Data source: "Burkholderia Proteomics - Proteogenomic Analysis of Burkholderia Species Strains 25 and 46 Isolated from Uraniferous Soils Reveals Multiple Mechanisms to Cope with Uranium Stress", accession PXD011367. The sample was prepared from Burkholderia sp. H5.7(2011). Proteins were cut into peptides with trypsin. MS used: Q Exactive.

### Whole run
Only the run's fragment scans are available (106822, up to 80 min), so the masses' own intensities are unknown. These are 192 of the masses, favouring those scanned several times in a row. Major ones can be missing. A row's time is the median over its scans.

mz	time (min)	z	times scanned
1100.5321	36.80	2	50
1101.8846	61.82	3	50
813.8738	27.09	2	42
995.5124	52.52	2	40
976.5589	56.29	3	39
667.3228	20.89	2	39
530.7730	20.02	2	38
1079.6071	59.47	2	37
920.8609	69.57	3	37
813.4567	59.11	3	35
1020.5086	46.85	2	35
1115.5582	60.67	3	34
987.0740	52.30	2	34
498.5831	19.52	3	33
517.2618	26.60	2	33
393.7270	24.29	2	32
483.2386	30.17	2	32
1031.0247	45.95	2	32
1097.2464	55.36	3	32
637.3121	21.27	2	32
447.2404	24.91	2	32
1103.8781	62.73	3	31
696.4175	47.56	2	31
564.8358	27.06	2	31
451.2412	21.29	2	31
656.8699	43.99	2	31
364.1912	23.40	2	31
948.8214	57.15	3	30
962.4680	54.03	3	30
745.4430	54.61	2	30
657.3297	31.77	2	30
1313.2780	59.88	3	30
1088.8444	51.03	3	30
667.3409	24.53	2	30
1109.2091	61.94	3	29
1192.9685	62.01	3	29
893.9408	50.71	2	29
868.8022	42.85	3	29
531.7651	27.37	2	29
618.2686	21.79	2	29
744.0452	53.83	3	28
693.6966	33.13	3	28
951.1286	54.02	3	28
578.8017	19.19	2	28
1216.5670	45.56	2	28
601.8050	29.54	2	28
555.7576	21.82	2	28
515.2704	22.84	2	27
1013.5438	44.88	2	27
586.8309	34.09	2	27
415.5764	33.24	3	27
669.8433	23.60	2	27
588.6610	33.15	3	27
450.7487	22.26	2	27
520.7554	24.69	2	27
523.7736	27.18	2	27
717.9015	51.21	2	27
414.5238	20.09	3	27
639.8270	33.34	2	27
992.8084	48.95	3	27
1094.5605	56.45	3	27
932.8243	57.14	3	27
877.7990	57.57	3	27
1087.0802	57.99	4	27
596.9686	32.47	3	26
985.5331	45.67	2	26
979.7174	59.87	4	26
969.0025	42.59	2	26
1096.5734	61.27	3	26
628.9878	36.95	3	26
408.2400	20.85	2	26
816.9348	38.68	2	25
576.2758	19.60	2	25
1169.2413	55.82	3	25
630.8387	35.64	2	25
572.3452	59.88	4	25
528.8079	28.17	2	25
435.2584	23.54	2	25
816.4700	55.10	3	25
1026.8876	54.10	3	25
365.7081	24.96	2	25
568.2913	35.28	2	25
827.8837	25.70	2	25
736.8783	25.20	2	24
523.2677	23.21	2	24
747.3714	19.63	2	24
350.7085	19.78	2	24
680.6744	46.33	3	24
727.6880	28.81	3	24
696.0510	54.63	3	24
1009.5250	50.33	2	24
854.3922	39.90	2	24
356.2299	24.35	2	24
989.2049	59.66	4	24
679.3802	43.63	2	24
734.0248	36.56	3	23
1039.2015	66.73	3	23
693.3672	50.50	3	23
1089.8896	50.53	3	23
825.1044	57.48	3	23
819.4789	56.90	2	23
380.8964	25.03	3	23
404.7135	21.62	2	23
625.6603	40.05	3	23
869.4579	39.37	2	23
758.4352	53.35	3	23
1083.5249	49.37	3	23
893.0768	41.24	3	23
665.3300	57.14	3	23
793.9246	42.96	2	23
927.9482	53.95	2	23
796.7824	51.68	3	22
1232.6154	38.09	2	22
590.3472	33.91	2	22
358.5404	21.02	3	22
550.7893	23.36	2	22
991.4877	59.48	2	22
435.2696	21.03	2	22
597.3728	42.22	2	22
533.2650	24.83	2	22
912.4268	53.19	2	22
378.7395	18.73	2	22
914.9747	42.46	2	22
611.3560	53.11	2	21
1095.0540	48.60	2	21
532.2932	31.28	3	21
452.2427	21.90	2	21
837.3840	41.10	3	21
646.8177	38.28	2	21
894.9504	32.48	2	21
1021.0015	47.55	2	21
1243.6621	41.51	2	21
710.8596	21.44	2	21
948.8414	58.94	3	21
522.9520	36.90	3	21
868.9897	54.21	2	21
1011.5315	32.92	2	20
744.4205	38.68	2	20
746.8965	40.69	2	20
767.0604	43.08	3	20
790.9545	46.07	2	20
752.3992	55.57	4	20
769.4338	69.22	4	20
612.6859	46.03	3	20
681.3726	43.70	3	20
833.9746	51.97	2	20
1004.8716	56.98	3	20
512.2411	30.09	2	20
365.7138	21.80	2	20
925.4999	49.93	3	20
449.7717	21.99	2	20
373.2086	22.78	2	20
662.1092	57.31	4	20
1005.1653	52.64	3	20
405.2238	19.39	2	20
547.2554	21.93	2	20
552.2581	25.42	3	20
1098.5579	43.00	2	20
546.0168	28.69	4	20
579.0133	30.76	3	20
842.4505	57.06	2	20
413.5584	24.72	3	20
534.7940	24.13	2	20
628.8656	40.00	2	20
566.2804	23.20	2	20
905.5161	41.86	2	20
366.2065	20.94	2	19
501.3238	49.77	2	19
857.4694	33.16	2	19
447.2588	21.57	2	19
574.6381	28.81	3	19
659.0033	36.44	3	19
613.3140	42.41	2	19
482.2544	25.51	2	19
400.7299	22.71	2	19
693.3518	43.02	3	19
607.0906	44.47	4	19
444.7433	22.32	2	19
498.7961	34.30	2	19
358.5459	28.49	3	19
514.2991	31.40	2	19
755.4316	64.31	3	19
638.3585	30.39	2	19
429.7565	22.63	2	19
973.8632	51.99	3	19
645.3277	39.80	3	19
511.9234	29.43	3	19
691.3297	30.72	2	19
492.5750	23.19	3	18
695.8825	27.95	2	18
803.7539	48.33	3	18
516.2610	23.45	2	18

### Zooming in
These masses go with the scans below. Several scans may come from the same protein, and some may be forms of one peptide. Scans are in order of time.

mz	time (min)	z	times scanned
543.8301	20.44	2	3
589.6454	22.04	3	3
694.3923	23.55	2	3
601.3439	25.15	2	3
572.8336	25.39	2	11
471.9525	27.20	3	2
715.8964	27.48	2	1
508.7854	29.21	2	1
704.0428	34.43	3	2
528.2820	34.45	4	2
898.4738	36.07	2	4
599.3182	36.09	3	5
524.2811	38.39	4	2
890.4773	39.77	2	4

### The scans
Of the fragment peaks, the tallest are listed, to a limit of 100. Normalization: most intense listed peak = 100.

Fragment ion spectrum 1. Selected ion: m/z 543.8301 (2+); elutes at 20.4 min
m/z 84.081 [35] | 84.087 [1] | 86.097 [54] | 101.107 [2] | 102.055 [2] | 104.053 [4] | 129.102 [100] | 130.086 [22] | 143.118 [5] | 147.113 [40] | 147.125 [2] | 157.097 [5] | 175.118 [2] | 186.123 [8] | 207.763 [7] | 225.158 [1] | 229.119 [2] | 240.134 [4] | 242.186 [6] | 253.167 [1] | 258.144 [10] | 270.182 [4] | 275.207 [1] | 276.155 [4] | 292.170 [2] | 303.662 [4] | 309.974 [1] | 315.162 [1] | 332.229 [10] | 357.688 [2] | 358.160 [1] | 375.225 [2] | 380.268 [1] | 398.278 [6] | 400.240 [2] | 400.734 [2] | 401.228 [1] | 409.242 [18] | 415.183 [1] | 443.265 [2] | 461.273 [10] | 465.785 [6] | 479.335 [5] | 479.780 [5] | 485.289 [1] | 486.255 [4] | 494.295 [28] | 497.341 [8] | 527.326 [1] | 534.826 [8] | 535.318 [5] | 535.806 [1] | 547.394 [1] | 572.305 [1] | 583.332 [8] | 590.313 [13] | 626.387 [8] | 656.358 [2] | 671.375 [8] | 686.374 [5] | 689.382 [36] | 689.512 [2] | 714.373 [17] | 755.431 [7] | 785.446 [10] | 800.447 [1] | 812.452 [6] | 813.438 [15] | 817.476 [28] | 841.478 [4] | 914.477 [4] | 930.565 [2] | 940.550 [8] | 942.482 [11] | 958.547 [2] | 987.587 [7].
Best hit: VGIKVEEGKK - very high, 99%
Protein: Large ribosomal subunit protein uL24 (rplX, A0A081V0X5, Burkholderia cepacia)
Peak annotations:
84.081  imm K-NH3
86.097  imm L/I
101.107  imm K
102.055  imm E
129.102  a2
130.086  y1-NH3
147.113  y1
157.097  b2
186.123  int GK
229.119  int VE
242.186  a3
270.182  b3
275.207  y2
332.229  y3
358.160  int VEE
380.268  b4-H2O
398.278  b4
400.240  y7-H2O++
400.734  y7-NH3++
409.242  y7++
415.183  int VEEG
443.265  y4-H2O
461.273  y4
465.785  y8++
479.335  b5-H2O
485.289  y9-H2O++
486.255  int KVEE
494.295  y9++
497.341  b5
534.826  parent-H2O++
535.318  parent-NH3++
572.305  y5-H2O
590.313  y5
626.387  b6
671.375  y6-H2O
689.382  y6
755.431  b7
800.447  y7-NH3
812.452  b8
817.476  y7
930.565  y8
940.550  b9
987.587  y9
Probable second peptide in the scan: IRNAQMVEK, charge 2, m/z 544.80; its peaks: y2 276.155, y3 375.225, b5 583.332, b6 714.373, b7 813.438, b8 942.482

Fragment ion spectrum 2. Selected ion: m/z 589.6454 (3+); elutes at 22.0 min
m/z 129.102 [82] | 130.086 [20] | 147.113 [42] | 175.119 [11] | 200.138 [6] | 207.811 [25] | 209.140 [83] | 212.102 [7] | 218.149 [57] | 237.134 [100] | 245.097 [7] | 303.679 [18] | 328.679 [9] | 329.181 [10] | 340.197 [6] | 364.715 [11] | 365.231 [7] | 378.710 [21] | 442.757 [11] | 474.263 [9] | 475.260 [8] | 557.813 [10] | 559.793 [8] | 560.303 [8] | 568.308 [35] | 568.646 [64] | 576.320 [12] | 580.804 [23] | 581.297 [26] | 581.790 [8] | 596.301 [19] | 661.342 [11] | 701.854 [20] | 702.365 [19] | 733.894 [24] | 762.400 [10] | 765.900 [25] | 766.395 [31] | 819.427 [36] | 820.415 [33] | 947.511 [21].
Best hit: HVKPNPM[+15.9949]KGTTGGVEAK - very high, 99%
Protein: Large ribosomal subunit protein uL24 (rplX, A0A081V0X5, Burkholderia cepacia)
Peak annotations:
129.102  y1-H2O
130.086  y1-NH3
147.113  y1
200.138  y2-H2O
209.140  a2
212.102  int PN
218.149  y2
237.134  b2
245.097  int PM[+15.9949]
328.679  b6-NH3++
329.181  y3-H2O
340.197  int KPN
365.231  b3
474.263  y10++
560.303  y6
576.320  b5
596.301  y12++
661.342  y7
701.854  y14++
702.365  b14-NH3++
762.400  y8
765.900  y15++
766.395  b15-H2O++
819.427  y9
820.415  b7
947.511  y10

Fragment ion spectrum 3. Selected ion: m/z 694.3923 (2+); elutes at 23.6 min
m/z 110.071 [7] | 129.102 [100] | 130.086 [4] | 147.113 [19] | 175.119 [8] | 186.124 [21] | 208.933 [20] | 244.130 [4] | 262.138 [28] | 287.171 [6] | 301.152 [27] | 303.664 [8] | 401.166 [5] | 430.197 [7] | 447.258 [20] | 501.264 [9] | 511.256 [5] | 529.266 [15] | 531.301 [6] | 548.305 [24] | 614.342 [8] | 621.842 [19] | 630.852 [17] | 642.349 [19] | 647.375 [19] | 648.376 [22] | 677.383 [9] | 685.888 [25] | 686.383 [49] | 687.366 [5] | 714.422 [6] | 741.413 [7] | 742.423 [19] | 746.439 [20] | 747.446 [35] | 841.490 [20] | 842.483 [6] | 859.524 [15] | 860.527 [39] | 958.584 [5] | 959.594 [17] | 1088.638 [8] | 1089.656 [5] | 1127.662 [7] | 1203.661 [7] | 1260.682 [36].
Best hit: KGDEVIVVTGKDK - very high, 99%
Protein: Large ribosomal subunit protein uL24 (rplX, A0A081V0X5, Burkholderia cepacia)
Peak annotations:
129.102  y1-H2O
130.086  y1-NH3
147.113  y1
186.124  b2
244.130  y2-H2O
262.138  y2
287.171  int TGK
301.152  b3
401.166  int GDEV
430.197  b4
447.258  y4
501.264  a5
511.256  b5-H2O
529.266  b5
548.305  y5
621.842  y12-NH3++
642.349  b6
647.375  y6
685.888  parent-NH3++
741.413  b7
746.439  y7
842.483  y8-NH3
859.524  y8
958.584  y9

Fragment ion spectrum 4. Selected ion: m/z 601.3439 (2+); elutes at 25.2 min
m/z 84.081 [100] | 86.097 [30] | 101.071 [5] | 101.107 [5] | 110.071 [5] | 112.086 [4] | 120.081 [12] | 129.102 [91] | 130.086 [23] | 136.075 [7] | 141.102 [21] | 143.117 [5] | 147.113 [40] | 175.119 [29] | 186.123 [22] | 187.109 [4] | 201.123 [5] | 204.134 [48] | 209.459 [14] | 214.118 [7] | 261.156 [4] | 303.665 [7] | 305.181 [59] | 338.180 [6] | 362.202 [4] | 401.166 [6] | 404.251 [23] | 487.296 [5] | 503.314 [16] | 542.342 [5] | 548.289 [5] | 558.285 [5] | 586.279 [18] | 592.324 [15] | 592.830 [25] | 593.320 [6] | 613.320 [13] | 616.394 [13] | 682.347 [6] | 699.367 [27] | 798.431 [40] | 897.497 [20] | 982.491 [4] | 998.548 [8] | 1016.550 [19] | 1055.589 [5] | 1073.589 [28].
Best hit: KGD[+57.0215]EVIVVTGK - very low, 35% or KGDE[+57.0215]VIVVTGK - very low, 35%
Positional isomers that this scan does not fully resolve.
Protein: Large ribosomal subunit protein uL24 (rplX, A0A081V0X5, Burkholderia cepacia), if the peptide is right
Peak annotations, taking the likeliest candidate:
84.081  imm K-NH3
86.097  imm L/I
101.107  a1
129.102  y1-H2O
130.086  y1-NH3
147.113  y1
186.123  b2
187.109  y2-NH3
201.123  int VT
204.134  y2
305.181  y3
401.166  int D[+57.0215]EV
404.251  y4
503.314  y5
558.285  a5
586.279  b5
592.830  parent-NH3++
616.394  y6
682.347  b6-NH3
699.367  b6
798.431  b7
897.497  b8
998.548  b9
1016.550  y9
1055.589  b10
1073.589  y10

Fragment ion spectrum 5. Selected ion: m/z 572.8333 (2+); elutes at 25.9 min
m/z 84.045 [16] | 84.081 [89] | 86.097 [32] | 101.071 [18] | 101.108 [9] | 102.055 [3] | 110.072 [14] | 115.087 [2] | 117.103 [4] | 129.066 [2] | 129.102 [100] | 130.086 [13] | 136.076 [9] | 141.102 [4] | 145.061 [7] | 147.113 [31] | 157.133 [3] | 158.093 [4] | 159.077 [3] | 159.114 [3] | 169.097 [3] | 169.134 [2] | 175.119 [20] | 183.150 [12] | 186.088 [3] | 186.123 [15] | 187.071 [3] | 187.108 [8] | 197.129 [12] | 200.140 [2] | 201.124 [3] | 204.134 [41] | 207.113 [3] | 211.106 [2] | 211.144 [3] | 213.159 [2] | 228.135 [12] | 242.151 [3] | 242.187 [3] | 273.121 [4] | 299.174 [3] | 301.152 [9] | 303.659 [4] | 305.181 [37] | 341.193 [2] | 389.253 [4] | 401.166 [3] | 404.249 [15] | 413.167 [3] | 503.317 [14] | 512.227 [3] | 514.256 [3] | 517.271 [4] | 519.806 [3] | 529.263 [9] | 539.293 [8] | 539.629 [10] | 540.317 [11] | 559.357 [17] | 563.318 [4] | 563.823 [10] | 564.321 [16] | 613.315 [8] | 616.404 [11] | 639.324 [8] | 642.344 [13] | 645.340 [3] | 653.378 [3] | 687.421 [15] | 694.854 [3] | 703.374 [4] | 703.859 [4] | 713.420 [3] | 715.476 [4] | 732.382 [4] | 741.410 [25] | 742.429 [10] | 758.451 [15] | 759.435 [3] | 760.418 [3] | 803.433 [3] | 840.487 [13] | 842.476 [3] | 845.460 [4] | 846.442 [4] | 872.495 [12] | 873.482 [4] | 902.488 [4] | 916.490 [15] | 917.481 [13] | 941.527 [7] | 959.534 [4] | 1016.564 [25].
Compared with scan 3, this peptide measures about 243.12 Da lighter. Recurring here: scan 3's b2, b3, b5, b6, b7 and y1. Moved by the same mass: scan 3's y4 to 204.134 (y2 here), y5 to 305.181 (y3 here), y6 to 404.249 (y4 here), y7 to 503.317 (y5 here), y8 to 616.404 (y6 here).
Best hit: KGDEVIVVTGK - very high, 99%
Protein: Large ribosomal subunit protein uL24 (rplX, A0A081V0X5, Burkholderia cepacia)
Peak annotations:
84.045  imm E-H2O
84.081  imm K-NH3
86.097  imm L/I
101.108  a1
102.055  imm E
129.102  y1-H2O
130.086  y1-NH3
147.113  y1
169.097  b2-NH3
186.123  b2
187.108  y2-NH3
204.134  y2
301.152  b3
305.181  y3
401.166  int GDEV
404.249  y4
413.167  b4-NH3
503.317  y5
512.227  b5-NH3
529.263  b5
563.823  parent-H2O++
564.321  parent-NH3++
616.404  y6
642.344  b6
713.420  a7
715.476  y7
741.410  b7
840.487  b8
941.527  b9
959.534  y9
1016.564  y10

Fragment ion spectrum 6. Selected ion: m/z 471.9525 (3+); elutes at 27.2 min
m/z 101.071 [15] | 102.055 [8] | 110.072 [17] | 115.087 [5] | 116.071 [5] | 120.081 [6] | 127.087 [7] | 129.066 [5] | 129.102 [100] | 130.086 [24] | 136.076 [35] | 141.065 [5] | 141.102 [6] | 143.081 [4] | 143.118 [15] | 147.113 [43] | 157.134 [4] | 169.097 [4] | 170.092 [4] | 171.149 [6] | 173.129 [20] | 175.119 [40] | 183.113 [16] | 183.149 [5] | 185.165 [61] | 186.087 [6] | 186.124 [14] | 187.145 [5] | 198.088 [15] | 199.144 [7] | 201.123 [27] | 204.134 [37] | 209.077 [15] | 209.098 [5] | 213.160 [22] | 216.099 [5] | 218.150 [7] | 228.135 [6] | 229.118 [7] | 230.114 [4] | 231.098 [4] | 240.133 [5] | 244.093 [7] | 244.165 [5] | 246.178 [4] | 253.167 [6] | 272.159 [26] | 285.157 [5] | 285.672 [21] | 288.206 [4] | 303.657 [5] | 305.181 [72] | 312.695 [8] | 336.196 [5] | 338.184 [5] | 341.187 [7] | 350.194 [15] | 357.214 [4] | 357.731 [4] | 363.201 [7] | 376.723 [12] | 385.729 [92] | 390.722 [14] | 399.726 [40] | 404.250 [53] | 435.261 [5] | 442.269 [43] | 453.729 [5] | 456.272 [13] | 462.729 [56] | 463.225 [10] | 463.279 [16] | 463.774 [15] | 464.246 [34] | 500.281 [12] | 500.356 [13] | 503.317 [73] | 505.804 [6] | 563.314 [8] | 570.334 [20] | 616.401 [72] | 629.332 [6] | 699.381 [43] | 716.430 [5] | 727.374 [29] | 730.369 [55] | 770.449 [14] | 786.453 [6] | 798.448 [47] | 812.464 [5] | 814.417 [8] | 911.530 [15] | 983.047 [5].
Compared with scan 5, the neutral mass is about 269.18 Da heavier. Recurring here: scan 5's y1, y2, y3, y4, y5 and y6. Moved by the same mass: scan 5's b3 to 570.334 (b5 here), b5 to 798.448 (b7 here), b6 to 911.530 (b8 here).
Best hit: IRKGDEVIVVTGK - very high, 99%
Protein: Large ribosomal subunit protein uL24 (rplX, A0A081V0X5, Burkholderia cepacia)
Peak annotations:
102.055  imm E
127.087  b2-NH3++
129.102  y1-H2O
130.086  y1-NH3
147.113  y1
186.124  y2-H2O
204.134  y2
253.167  b2-NH3
285.672  b5++
305.181  y3
341.187  b6-H2O++
350.194  b6++
357.214  int VVTG
390.722  b7-H2O++
399.726  b7++
404.250  y4
456.272  b8++
503.317  y5
505.804  b9++
570.334  b5
616.401  y6
699.381  b6
770.449  a7
798.448  b7
911.530  b8

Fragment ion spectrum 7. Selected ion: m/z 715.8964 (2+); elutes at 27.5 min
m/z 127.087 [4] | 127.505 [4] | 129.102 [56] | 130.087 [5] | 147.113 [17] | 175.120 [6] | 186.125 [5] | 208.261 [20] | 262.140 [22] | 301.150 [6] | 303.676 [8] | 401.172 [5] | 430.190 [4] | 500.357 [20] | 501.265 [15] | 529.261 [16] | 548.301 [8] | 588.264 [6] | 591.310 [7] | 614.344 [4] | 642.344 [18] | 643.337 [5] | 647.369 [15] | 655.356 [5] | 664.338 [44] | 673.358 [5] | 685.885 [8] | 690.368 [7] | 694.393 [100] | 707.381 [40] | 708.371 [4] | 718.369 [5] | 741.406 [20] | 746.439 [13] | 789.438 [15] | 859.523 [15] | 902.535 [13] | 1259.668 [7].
Against scan 3, this peptide measures about 43.01 Da heavier. Shared peaks include that scan's b2, b3, b4, b5, b6, b7, y1 and y2. Shifted by that mass: that scan's y5 to 591.310, y6 to 690.368, y7 to 789.438, y8 to 902.535.
Best hit: KGDEVIVVTGK[+43.0058]DK - high, 90%
Protein: Large ribosomal subunit protein uL24 (rplX, A0A081V0X5, Burkholderia cepacia)
Peak annotations:
129.102  y1-H2O
130.087  y1-NH3
147.113  y1
186.125  b2
262.140  y2
301.150  b3
430.190  b4
501.265  a5
529.261  b5
591.310  y5
614.344  y11-H2O++
642.344  b6
643.337  y12-NH3++
673.358  y6-NH3
690.368  y6
707.381  parent-NH3++
741.406  b7
789.438  y7
902.535  y8

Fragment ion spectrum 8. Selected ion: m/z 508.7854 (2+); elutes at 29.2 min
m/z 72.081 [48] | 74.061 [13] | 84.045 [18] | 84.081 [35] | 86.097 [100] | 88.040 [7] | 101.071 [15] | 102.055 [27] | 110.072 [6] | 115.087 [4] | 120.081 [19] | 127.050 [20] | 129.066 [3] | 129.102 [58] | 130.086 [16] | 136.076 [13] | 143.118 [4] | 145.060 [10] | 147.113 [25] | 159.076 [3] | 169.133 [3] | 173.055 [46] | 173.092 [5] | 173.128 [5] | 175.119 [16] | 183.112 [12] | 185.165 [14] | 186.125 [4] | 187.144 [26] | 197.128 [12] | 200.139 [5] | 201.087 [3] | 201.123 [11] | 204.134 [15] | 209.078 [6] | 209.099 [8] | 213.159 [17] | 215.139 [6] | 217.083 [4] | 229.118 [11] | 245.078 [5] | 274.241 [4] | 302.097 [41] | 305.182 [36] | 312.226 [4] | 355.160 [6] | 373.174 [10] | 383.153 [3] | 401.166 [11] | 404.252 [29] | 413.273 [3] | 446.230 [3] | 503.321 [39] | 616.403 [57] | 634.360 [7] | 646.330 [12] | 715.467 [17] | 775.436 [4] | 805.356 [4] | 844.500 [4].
Compared with scan 5, the neutral mass is about 128.10 Da lighter. Shared peaks include scan 5's y1, y2, y3, y4, y5, y6 and y7. Shifted by that mass: that scan's b3 to 173.055 (b2 here), b5 to 401.166 (b4 here).
Best hit: GDEVIVVTGK - very high, 99%
Protein: Large ribosomal subunit protein uL24 (rplX, A0A081V0X5, Burkholderia cepacia)
Peak annotations:
72.081  imm V
74.061  imm T
84.045  imm E-H2O
84.081  imm K-NH3
86.097  imm L/I
88.040  imm D
102.055  imm E
129.102  y1-H2O
130.086  y1-NH3
145.060  a2
147.113  y1
159.076  int TG
173.055  b2
173.128  int VT-CO
183.112  int VT-H2O
185.165  int VI-CO
186.125  y2-H2O
201.123  int VT
204.134  y2
213.159  int VI
217.083  int DE-CO
229.118  int EV
245.078  int DE
302.097  b3
305.182  y3
312.226  int VIV
373.174  a4
383.153  b4-H2O
401.166  b4
404.252  y4
413.273  int IVVT
503.321  y5
616.403  y6
715.467  y7

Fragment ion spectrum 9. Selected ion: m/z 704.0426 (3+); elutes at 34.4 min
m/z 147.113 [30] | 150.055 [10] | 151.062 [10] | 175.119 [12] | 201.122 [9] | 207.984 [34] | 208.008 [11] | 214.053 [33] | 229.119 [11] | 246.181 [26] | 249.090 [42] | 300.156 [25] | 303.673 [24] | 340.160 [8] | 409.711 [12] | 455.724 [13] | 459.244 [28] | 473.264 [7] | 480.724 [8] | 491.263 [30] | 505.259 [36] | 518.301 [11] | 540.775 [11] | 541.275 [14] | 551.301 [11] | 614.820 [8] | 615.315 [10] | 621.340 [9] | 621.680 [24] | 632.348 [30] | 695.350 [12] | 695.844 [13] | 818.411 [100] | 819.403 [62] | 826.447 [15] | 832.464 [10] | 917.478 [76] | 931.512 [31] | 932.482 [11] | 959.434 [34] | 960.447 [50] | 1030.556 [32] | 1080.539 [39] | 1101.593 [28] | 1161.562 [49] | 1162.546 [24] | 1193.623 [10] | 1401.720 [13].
Best hit: TM[+15.9949]PLHISNVALVDANGKASR - very high, 99%
Protein: Large ribosomal subunit protein uL24 (rplX, A0A081V0X5, Burkholderia cepacia)
Peak annotations:
175.119  y1
201.122  int IS
249.090  b2
409.711  y8++
455.724  b8++
459.244  y9++
505.259  b9++
518.301  y5
540.775  b10++
541.275  b10++ 13C
551.301  y11++
615.315  y6-NH3
621.340  y18+++
632.348  y6
695.350  b13-H2O++
695.844  b13-NH3++
818.411  y8
826.447  y16++
917.478  y9
931.512  y18++
1030.556  y10
1080.539  b10
1101.593  y11
1193.623  b11
1401.720  y14

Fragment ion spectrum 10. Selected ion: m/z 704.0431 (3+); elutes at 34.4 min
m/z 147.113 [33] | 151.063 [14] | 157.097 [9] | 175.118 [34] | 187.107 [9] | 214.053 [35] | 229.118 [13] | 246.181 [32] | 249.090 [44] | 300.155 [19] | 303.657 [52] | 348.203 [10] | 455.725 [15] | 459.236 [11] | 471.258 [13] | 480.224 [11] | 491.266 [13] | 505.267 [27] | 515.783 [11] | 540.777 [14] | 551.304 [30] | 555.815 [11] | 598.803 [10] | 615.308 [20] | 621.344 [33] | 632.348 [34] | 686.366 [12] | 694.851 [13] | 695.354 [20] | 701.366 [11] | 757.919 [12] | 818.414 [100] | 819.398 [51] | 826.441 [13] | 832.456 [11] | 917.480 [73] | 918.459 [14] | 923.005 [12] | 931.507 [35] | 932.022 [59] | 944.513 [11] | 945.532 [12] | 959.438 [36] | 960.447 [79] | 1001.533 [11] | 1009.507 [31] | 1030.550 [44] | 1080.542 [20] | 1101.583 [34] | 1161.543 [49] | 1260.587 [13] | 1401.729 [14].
The same precursor as scan 9 and at about the same time. The peaks in common include that scan's y9, y10, y11, y11++, y14, y16++, y18++ and y18+++.
Best hit: TM[+15.9949]PLHISNVALVDANGKASR - very high, 99%
Protein: Large ribosomal subunit protein uL24 (rplX, A0A081V0X5, Burkholderia cepacia)
Peak annotations:
175.118  y1
249.090  b2
348.203  int PLH
455.725  b8++
459.236  b4
505.267  b9++
515.783  y10++
540.777  b10++
551.304  y11++
621.344  y18+++
632.348  y6
686.366  y7-NH3
695.354  b13-H2O++
701.366  y14++
757.919  y15++
818.414  y8
826.441  y16++
917.480  y9
923.005  y18-NH3++
931.507  y18++
1009.507  b9
1030.550  y10
1080.542  b10
1101.583  y11
1401.729  y14

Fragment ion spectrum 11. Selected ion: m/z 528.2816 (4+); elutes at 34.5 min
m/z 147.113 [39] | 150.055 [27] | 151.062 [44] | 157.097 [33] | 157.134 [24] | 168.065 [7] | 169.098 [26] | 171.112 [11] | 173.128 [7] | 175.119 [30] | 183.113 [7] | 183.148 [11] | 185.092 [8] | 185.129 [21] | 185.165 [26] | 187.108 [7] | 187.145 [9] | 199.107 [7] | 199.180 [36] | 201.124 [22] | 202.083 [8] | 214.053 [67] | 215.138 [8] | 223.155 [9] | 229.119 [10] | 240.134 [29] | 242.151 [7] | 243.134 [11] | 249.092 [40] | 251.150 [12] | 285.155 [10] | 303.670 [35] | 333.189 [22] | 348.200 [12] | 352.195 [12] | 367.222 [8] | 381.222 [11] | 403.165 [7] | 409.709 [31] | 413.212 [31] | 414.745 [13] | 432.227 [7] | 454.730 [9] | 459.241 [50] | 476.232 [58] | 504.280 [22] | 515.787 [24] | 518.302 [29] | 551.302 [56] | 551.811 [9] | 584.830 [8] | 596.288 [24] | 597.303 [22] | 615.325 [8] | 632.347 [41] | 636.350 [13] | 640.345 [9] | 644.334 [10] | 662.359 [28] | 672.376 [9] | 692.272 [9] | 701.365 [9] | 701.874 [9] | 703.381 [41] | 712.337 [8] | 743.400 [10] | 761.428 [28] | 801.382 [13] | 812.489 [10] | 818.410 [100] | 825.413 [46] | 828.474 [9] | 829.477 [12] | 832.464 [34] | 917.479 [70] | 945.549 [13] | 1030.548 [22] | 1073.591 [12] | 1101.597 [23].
The same neutral mass as scan 9, in a different charge state and at about the same time. Shared peaks include scan 9's y6, y8, y8++, y9, y9++, y10, y11 and y11++.
Best hit: TM[+15.9949]PLHISNVALVDANGKASR - very high, 99%
Protein: Large ribosomal subunit protein uL24 (rplX, A0A081V0X5, Burkholderia cepacia)
Peak annotations:
157.134  int AL-CO
171.112  int VA
173.128  int IS-CO
175.119  y1
183.113  int IS-H2O
185.092  b2-CH4SO
185.129  int AL
201.124  int IS
202.083  int SN
223.155  int LH-CO
249.092  b2
251.150  int LH
285.155  int NVA
333.189  y3
348.200  int PLH
352.195  y7++
409.709  y8++
459.241  y9++
515.787  y10++
518.302  y5
551.302  y11++
596.288  b5
615.325  y6-NH3
632.347  y6
662.359  int PLHISN
701.365  y14++
703.381  y7
801.382  y8-NH3
818.410  y8
825.413  b16++
917.479  y9
1030.548  y10
1101.597  y11

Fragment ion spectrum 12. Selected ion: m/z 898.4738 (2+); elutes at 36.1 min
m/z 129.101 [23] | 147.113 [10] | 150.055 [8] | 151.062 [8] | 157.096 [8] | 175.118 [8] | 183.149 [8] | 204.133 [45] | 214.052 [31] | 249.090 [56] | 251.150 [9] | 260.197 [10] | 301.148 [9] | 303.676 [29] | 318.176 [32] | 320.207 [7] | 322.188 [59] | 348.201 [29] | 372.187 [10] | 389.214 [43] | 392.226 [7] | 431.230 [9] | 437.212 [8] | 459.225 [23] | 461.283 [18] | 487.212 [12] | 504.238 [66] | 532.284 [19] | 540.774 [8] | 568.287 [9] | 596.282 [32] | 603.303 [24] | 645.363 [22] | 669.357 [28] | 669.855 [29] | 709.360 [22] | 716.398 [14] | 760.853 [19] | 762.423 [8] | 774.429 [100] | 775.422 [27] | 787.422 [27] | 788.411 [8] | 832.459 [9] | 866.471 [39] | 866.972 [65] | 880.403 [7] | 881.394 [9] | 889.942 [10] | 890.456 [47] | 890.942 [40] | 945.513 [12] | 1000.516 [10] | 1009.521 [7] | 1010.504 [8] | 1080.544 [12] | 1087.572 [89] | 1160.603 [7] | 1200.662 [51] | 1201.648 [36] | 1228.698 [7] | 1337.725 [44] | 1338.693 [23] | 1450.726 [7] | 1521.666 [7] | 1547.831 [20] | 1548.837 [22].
Relative to scan 11, this peptide measures about 314.16 Da lighter. Shared peaks include that scan's b2 and b5. Moved by the same mass: scan 11's y5 to 204.133 (y2 here), y6 to 318.176 (y3 here), y7 to 389.214 (y4 here), y8 to 504.238 (y5 here), y9 to 603.303 (y6 here).
Best hit: TM[+15.9949]PLHISNVALVDANGK - very high, 99%
Protein: Large ribosomal subunit protein uL24 (rplX, A0A081V0X5, Burkholderia cepacia)
Peak annotations:
129.101  y1-H2O
147.113  y1
204.133  y2
249.090  b2
251.150  int LH
301.148  y3-NH3
318.176  y3
348.201  int PLH
372.187  y4-NH3
389.214  y4
431.230  a4
459.225  b4
461.283  int PLHI
487.212  y5-NH3
504.238  y5
532.284  b5-CH4SO
540.774  b10++
568.287  a5
596.282  b5
603.303  y6
669.357  y13++
669.855  y13++ 13C
709.360  b6
716.398  y7
774.429  y15++
787.422  y8
866.471  parent-CH4SO++
866.972  parent-CH4SO++ 13C
889.942  parent-NH3++
945.513  b9-CH4SO
1009.521  b9
1080.544  b10
1087.572  y11
1200.662  y12
1228.698  b12-CH4SO
1337.725  y13
1547.831  y15
1548.837  y15 13C

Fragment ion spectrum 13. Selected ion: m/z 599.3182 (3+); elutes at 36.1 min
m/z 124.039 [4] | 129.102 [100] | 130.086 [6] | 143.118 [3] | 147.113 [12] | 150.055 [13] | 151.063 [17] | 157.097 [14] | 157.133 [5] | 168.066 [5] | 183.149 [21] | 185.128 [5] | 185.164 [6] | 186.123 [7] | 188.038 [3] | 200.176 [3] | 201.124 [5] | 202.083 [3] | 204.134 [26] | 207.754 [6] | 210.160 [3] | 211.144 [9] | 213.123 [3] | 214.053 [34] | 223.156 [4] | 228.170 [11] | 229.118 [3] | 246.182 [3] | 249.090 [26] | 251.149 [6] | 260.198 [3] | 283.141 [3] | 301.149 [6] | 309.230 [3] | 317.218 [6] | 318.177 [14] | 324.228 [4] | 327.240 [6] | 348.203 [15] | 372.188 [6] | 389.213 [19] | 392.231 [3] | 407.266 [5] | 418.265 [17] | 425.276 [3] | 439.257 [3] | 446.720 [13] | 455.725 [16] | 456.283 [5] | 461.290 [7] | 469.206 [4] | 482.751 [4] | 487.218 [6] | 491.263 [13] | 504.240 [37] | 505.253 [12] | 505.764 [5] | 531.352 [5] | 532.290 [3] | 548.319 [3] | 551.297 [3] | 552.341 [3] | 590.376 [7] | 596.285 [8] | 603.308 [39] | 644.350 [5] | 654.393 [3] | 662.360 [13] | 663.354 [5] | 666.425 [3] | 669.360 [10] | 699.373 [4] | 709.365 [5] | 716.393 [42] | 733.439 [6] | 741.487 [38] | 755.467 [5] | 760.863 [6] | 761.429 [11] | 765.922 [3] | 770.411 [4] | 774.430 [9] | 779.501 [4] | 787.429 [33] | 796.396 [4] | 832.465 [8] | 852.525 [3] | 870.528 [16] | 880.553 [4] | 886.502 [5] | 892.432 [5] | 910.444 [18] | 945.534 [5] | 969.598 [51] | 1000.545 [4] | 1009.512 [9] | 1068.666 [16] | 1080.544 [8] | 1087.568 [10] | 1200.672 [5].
Same neutral mass as scan 12, in a different charge state and at about the same time. Shared peaks include scan 12's y4, y5, y6, y7, y8, y11, y13++ and y15++.
Best hit: TM[+15.9949]PLHISNVALVDANGK - very high, 99%
Protein: Large ribosomal subunit protein uL24 (rplX, A0A081V0X5, Burkholderia cepacia)
Peak annotations:
129.102  y1-H2O
130.086  y1-NH3
147.113  y1
157.133  int AL-CO
183.149  int PL-CO
185.128  int AL
186.123  y2-H2O
201.124  int IS
202.083  int SN
204.134  y2
211.144  int PL
223.156  int LH-CO
249.090  b2
251.149  int LH
301.149  y3-NH3
318.177  y3
348.203  int PLH
372.188  y4-NH3
389.213  y4
446.720  b8-H2O++
455.725  b8++
487.218  y5-NH3
504.240  y5
532.290  b5-CH4SO
548.319  int PLHIS
596.285  b5
603.308  y6
662.360  int PLHISN
669.360  y13++
699.373  y7-NH3
709.365  b6
716.393  y7
765.922  y15-NH3++
774.430  y15++
787.429  y8
796.396  b7
886.502  y9
892.432  b8-H2O
910.444  b8
1000.545  y10
1009.512  b9
1080.544  b10
1087.568  y11
Probable second peptide in the scan: KVVEPLITLGK, charge 2, m/z 598.88; its peaks: b2 228.170, y3 317.218, b3 327.240, y4 418.265, b4 456.283, y5 531.352, y7 741.487, b7 779.501, y8 870.528, b8 880.553, y9 969.598, y10 1068.666

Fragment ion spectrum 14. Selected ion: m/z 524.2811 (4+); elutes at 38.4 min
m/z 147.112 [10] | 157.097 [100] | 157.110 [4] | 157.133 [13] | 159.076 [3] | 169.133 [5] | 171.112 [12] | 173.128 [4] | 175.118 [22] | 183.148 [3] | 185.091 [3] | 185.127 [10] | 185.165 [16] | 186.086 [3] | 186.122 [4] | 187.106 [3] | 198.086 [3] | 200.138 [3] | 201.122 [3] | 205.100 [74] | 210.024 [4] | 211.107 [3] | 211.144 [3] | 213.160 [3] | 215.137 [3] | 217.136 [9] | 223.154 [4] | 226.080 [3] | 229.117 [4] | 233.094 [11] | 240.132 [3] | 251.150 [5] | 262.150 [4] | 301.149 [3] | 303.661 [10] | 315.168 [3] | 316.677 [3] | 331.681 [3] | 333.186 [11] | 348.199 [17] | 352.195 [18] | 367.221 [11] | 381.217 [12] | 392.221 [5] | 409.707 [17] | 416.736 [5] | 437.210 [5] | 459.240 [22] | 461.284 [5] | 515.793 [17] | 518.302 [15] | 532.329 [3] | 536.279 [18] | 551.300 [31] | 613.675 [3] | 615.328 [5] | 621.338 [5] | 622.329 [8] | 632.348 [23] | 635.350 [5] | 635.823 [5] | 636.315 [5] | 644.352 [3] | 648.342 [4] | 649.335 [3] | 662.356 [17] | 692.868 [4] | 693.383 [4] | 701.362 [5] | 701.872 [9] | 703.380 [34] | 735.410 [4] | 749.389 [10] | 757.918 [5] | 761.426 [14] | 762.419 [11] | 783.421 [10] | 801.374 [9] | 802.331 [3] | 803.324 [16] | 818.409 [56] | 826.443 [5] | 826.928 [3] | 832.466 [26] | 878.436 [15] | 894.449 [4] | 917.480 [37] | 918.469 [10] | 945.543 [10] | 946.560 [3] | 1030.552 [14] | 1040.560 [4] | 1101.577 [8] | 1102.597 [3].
Compared with scan 11, the neutral mass is about 16.00 Da lighter. Recurring here: scan 11's y8, y8++, y9, y9++, y10, y10++, y11++ and y14++. Shifted by that mass: that scan's b2 to 233.094.
Best hit: TMPLHISNVALVDANGKASR - very high, 99%
Protein: Large ribosomal subunit protein uL24 (rplX, A0A081V0X5, Burkholderia cepacia)
Peak annotations:
157.133  int AL-CO
159.076  int AS
171.112  int VA
173.128  int IS-CO
175.118  y1
183.148  int PL-CO
185.127  int AL
185.165  int LV-CO
186.086  int AN
186.122  int GK
200.138  int KA
201.122  int IS
205.100  a2
211.144  int PL
213.160  int LV
223.154  int LH-CO
233.094  b2
251.150  int LH
262.150  y2
301.149  int SNV
315.168  int ISN
316.677  y6++
333.186  y3
348.199  int PLH
352.195  y7++
409.707  y8++
459.240  y9++
461.284  y4
515.793  y10++
518.302  y5
551.300  y11++
615.328  y6-NH3
621.338  y18+++
632.348  y6
649.335  y13-NH3++
662.356  int PLHISN
692.868  y14-NH3++
693.383  b6
701.362  y14++
703.380  y7
757.918  y15++
801.374  y8-NH3
818.409  y8
826.443  y16++
894.449  b8
917.480  y9
1030.552  y10

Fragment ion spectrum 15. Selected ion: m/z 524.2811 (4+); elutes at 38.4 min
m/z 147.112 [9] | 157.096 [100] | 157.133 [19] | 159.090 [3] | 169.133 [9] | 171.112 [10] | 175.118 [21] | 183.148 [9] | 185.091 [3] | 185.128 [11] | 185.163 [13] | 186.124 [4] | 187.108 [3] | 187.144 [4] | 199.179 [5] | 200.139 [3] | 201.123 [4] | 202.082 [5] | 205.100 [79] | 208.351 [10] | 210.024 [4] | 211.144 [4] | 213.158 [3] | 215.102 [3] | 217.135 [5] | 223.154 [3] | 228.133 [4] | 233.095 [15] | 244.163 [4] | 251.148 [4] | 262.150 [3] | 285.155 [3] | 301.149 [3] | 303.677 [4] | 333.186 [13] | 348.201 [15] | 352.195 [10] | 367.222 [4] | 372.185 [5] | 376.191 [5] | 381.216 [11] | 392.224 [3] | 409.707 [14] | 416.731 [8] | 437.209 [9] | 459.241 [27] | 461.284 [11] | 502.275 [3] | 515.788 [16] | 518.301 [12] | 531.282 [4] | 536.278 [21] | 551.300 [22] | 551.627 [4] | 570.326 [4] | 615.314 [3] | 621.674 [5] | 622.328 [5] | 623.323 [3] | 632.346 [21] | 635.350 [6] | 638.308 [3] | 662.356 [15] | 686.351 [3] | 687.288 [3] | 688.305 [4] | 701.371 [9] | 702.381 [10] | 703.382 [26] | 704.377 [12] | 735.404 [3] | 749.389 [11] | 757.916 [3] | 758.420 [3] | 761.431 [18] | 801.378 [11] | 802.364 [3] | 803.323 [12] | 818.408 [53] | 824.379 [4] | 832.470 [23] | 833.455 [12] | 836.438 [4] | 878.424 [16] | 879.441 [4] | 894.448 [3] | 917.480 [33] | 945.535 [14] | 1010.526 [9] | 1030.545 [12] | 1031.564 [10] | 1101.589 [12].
The same precursor as scan 14 and at about the same time. Shared peaks include scan 14's y8, y8++, y9, y9++, y10++, y11++, y14++ and y15++.
Best hit: TMPLHISNVALVDANGKASR - very high, 99%
Protein: Large ribosomal subunit protein uL24 (rplX, A0A081V0X5, Burkholderia cepacia)
Peak annotations:
157.133  int AL-CO
171.112  int VA
175.118  y1
183.148  int PL-CO
185.128  int AL
185.163  int LV-CO
186.124  int GK
187.108  int VD-CO
200.139  int KA
201.123  int IS
202.082  int SN
205.100  a2
211.144  int PL
213.158  int LV
215.102  int VD
223.154  int LH-CO
233.095  b2
251.148  int LH
262.150  y2
285.155  int NVA
301.149  int SNV
333.186  y3
348.201  int PLH
352.195  y7++
372.185  int SNVA
409.707  y8++
459.241  y9++
461.284  y4
515.788  y10++
518.301  y5
551.300  y11++
615.314  y6-NH3
632.346  y6
662.356  int PLHISN
686.351  y7-NH3
701.371  y14++
703.382  y7
757.916  y15++
758.420  y15++ 13C
801.378  y8-NH3
818.408  y8
894.448  b8
917.480  y9
1101.589  y11

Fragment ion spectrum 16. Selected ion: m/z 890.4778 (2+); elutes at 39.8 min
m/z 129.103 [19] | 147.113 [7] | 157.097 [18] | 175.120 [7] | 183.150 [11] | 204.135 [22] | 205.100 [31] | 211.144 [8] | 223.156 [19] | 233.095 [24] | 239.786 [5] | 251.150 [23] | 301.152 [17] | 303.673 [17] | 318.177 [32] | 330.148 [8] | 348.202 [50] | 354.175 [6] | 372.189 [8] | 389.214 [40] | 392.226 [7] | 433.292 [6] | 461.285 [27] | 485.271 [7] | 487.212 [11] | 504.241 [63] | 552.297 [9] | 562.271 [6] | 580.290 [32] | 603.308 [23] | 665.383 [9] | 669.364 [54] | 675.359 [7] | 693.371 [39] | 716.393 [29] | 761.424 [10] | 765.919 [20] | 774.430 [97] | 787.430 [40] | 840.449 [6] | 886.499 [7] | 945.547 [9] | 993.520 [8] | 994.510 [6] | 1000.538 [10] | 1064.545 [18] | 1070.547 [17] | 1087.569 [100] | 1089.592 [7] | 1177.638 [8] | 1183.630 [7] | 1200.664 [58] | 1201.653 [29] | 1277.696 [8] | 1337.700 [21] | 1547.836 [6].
Compared with scan 13, the neutral mass is about 15.99 Da lighter. The peaks in common include that scan's y6, y7, y8, y9, y10, y11, y13++ and y15++. Moved by the same mass: that scan's b2 to 233.095, b5 to 580.290, b6 to 693.371, b9 to 993.520, b10 to 1064.545.
Best hit: TMPLHISNVALVDANGK - very high, 99%
Protein: Large ribosomal subunit protein uL24 (rplX, A0A081V0X5, Burkholderia cepacia)
Peak annotations:
129.103  y1-H2O
147.113  y1
183.150  int PL-CO
204.135  y2
205.100  a2
211.144  int PL
223.156  int LH-CO
233.095  b2
251.150  int LH
301.152  y3-NH3
318.177  y3
330.148  b3
348.202  int PLH
372.189  y4-NH3
389.214  y4
461.285  int PLHI
487.212  y5-NH3
504.241  y5
552.297  a5
580.290  b5
603.308  y6
665.383  a6
669.364  y13++
675.359  b6-H2O
693.371  b6
716.393  y7
765.919  y15-NH3++
774.430  y15++
787.430  y8
886.499  y9
993.520  b9
1000.538  y10
1064.545  b10
1070.547  y11-NH3
1087.569  y11
1177.638  b11
1183.630  y12-NH3
1200.664  y12

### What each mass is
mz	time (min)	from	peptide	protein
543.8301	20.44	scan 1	VGIKVEEGKK	rplX
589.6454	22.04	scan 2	HVKPNPM[+15.9949]KGTTGGVEAK	rplX
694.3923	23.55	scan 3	KGDEVIVVTGKDK	rplX
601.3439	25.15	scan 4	KGD[+57.0215]EVIVVTGK (only a guess)	rplX, if the peptide is right
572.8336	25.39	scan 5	KGDEVIVVTGK	rplX
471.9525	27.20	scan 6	IRKGDEVIVVTGK	rplX
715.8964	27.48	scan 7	KGDEVIVVTGK[+43.0058]DK	rplX
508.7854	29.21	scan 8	GDEVIVVTGK	rplX
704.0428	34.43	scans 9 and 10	TM[+15.9949]PLHISNVALVDANGKASR	rplX
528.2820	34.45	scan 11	TM[+15.9949]PLHISNVALVDANGKASR	rplX
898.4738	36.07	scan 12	TM[+15.9949]PLHISNVALVDANGK	rplX
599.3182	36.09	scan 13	TM[+15.9949]PLHISNVALVDANGK	rplX
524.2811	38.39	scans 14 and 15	TMPLHISNVALVDANGKASR	rplX
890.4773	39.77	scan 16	TMPLHISNVALVDANGK	rplX

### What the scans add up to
- Scans 1, 2, 3, 5, 6, 7, 8, 9, 10, 11, 12, 13, 14, 15 and 16: 8 peptides of Large ribosomal subunit protein uL24 (rplX, A0A081V0X5, Burkholderia cepacia). These scans cover residues 4-18 and 43-89 of its 102 residues. Scan 4 may belong here too.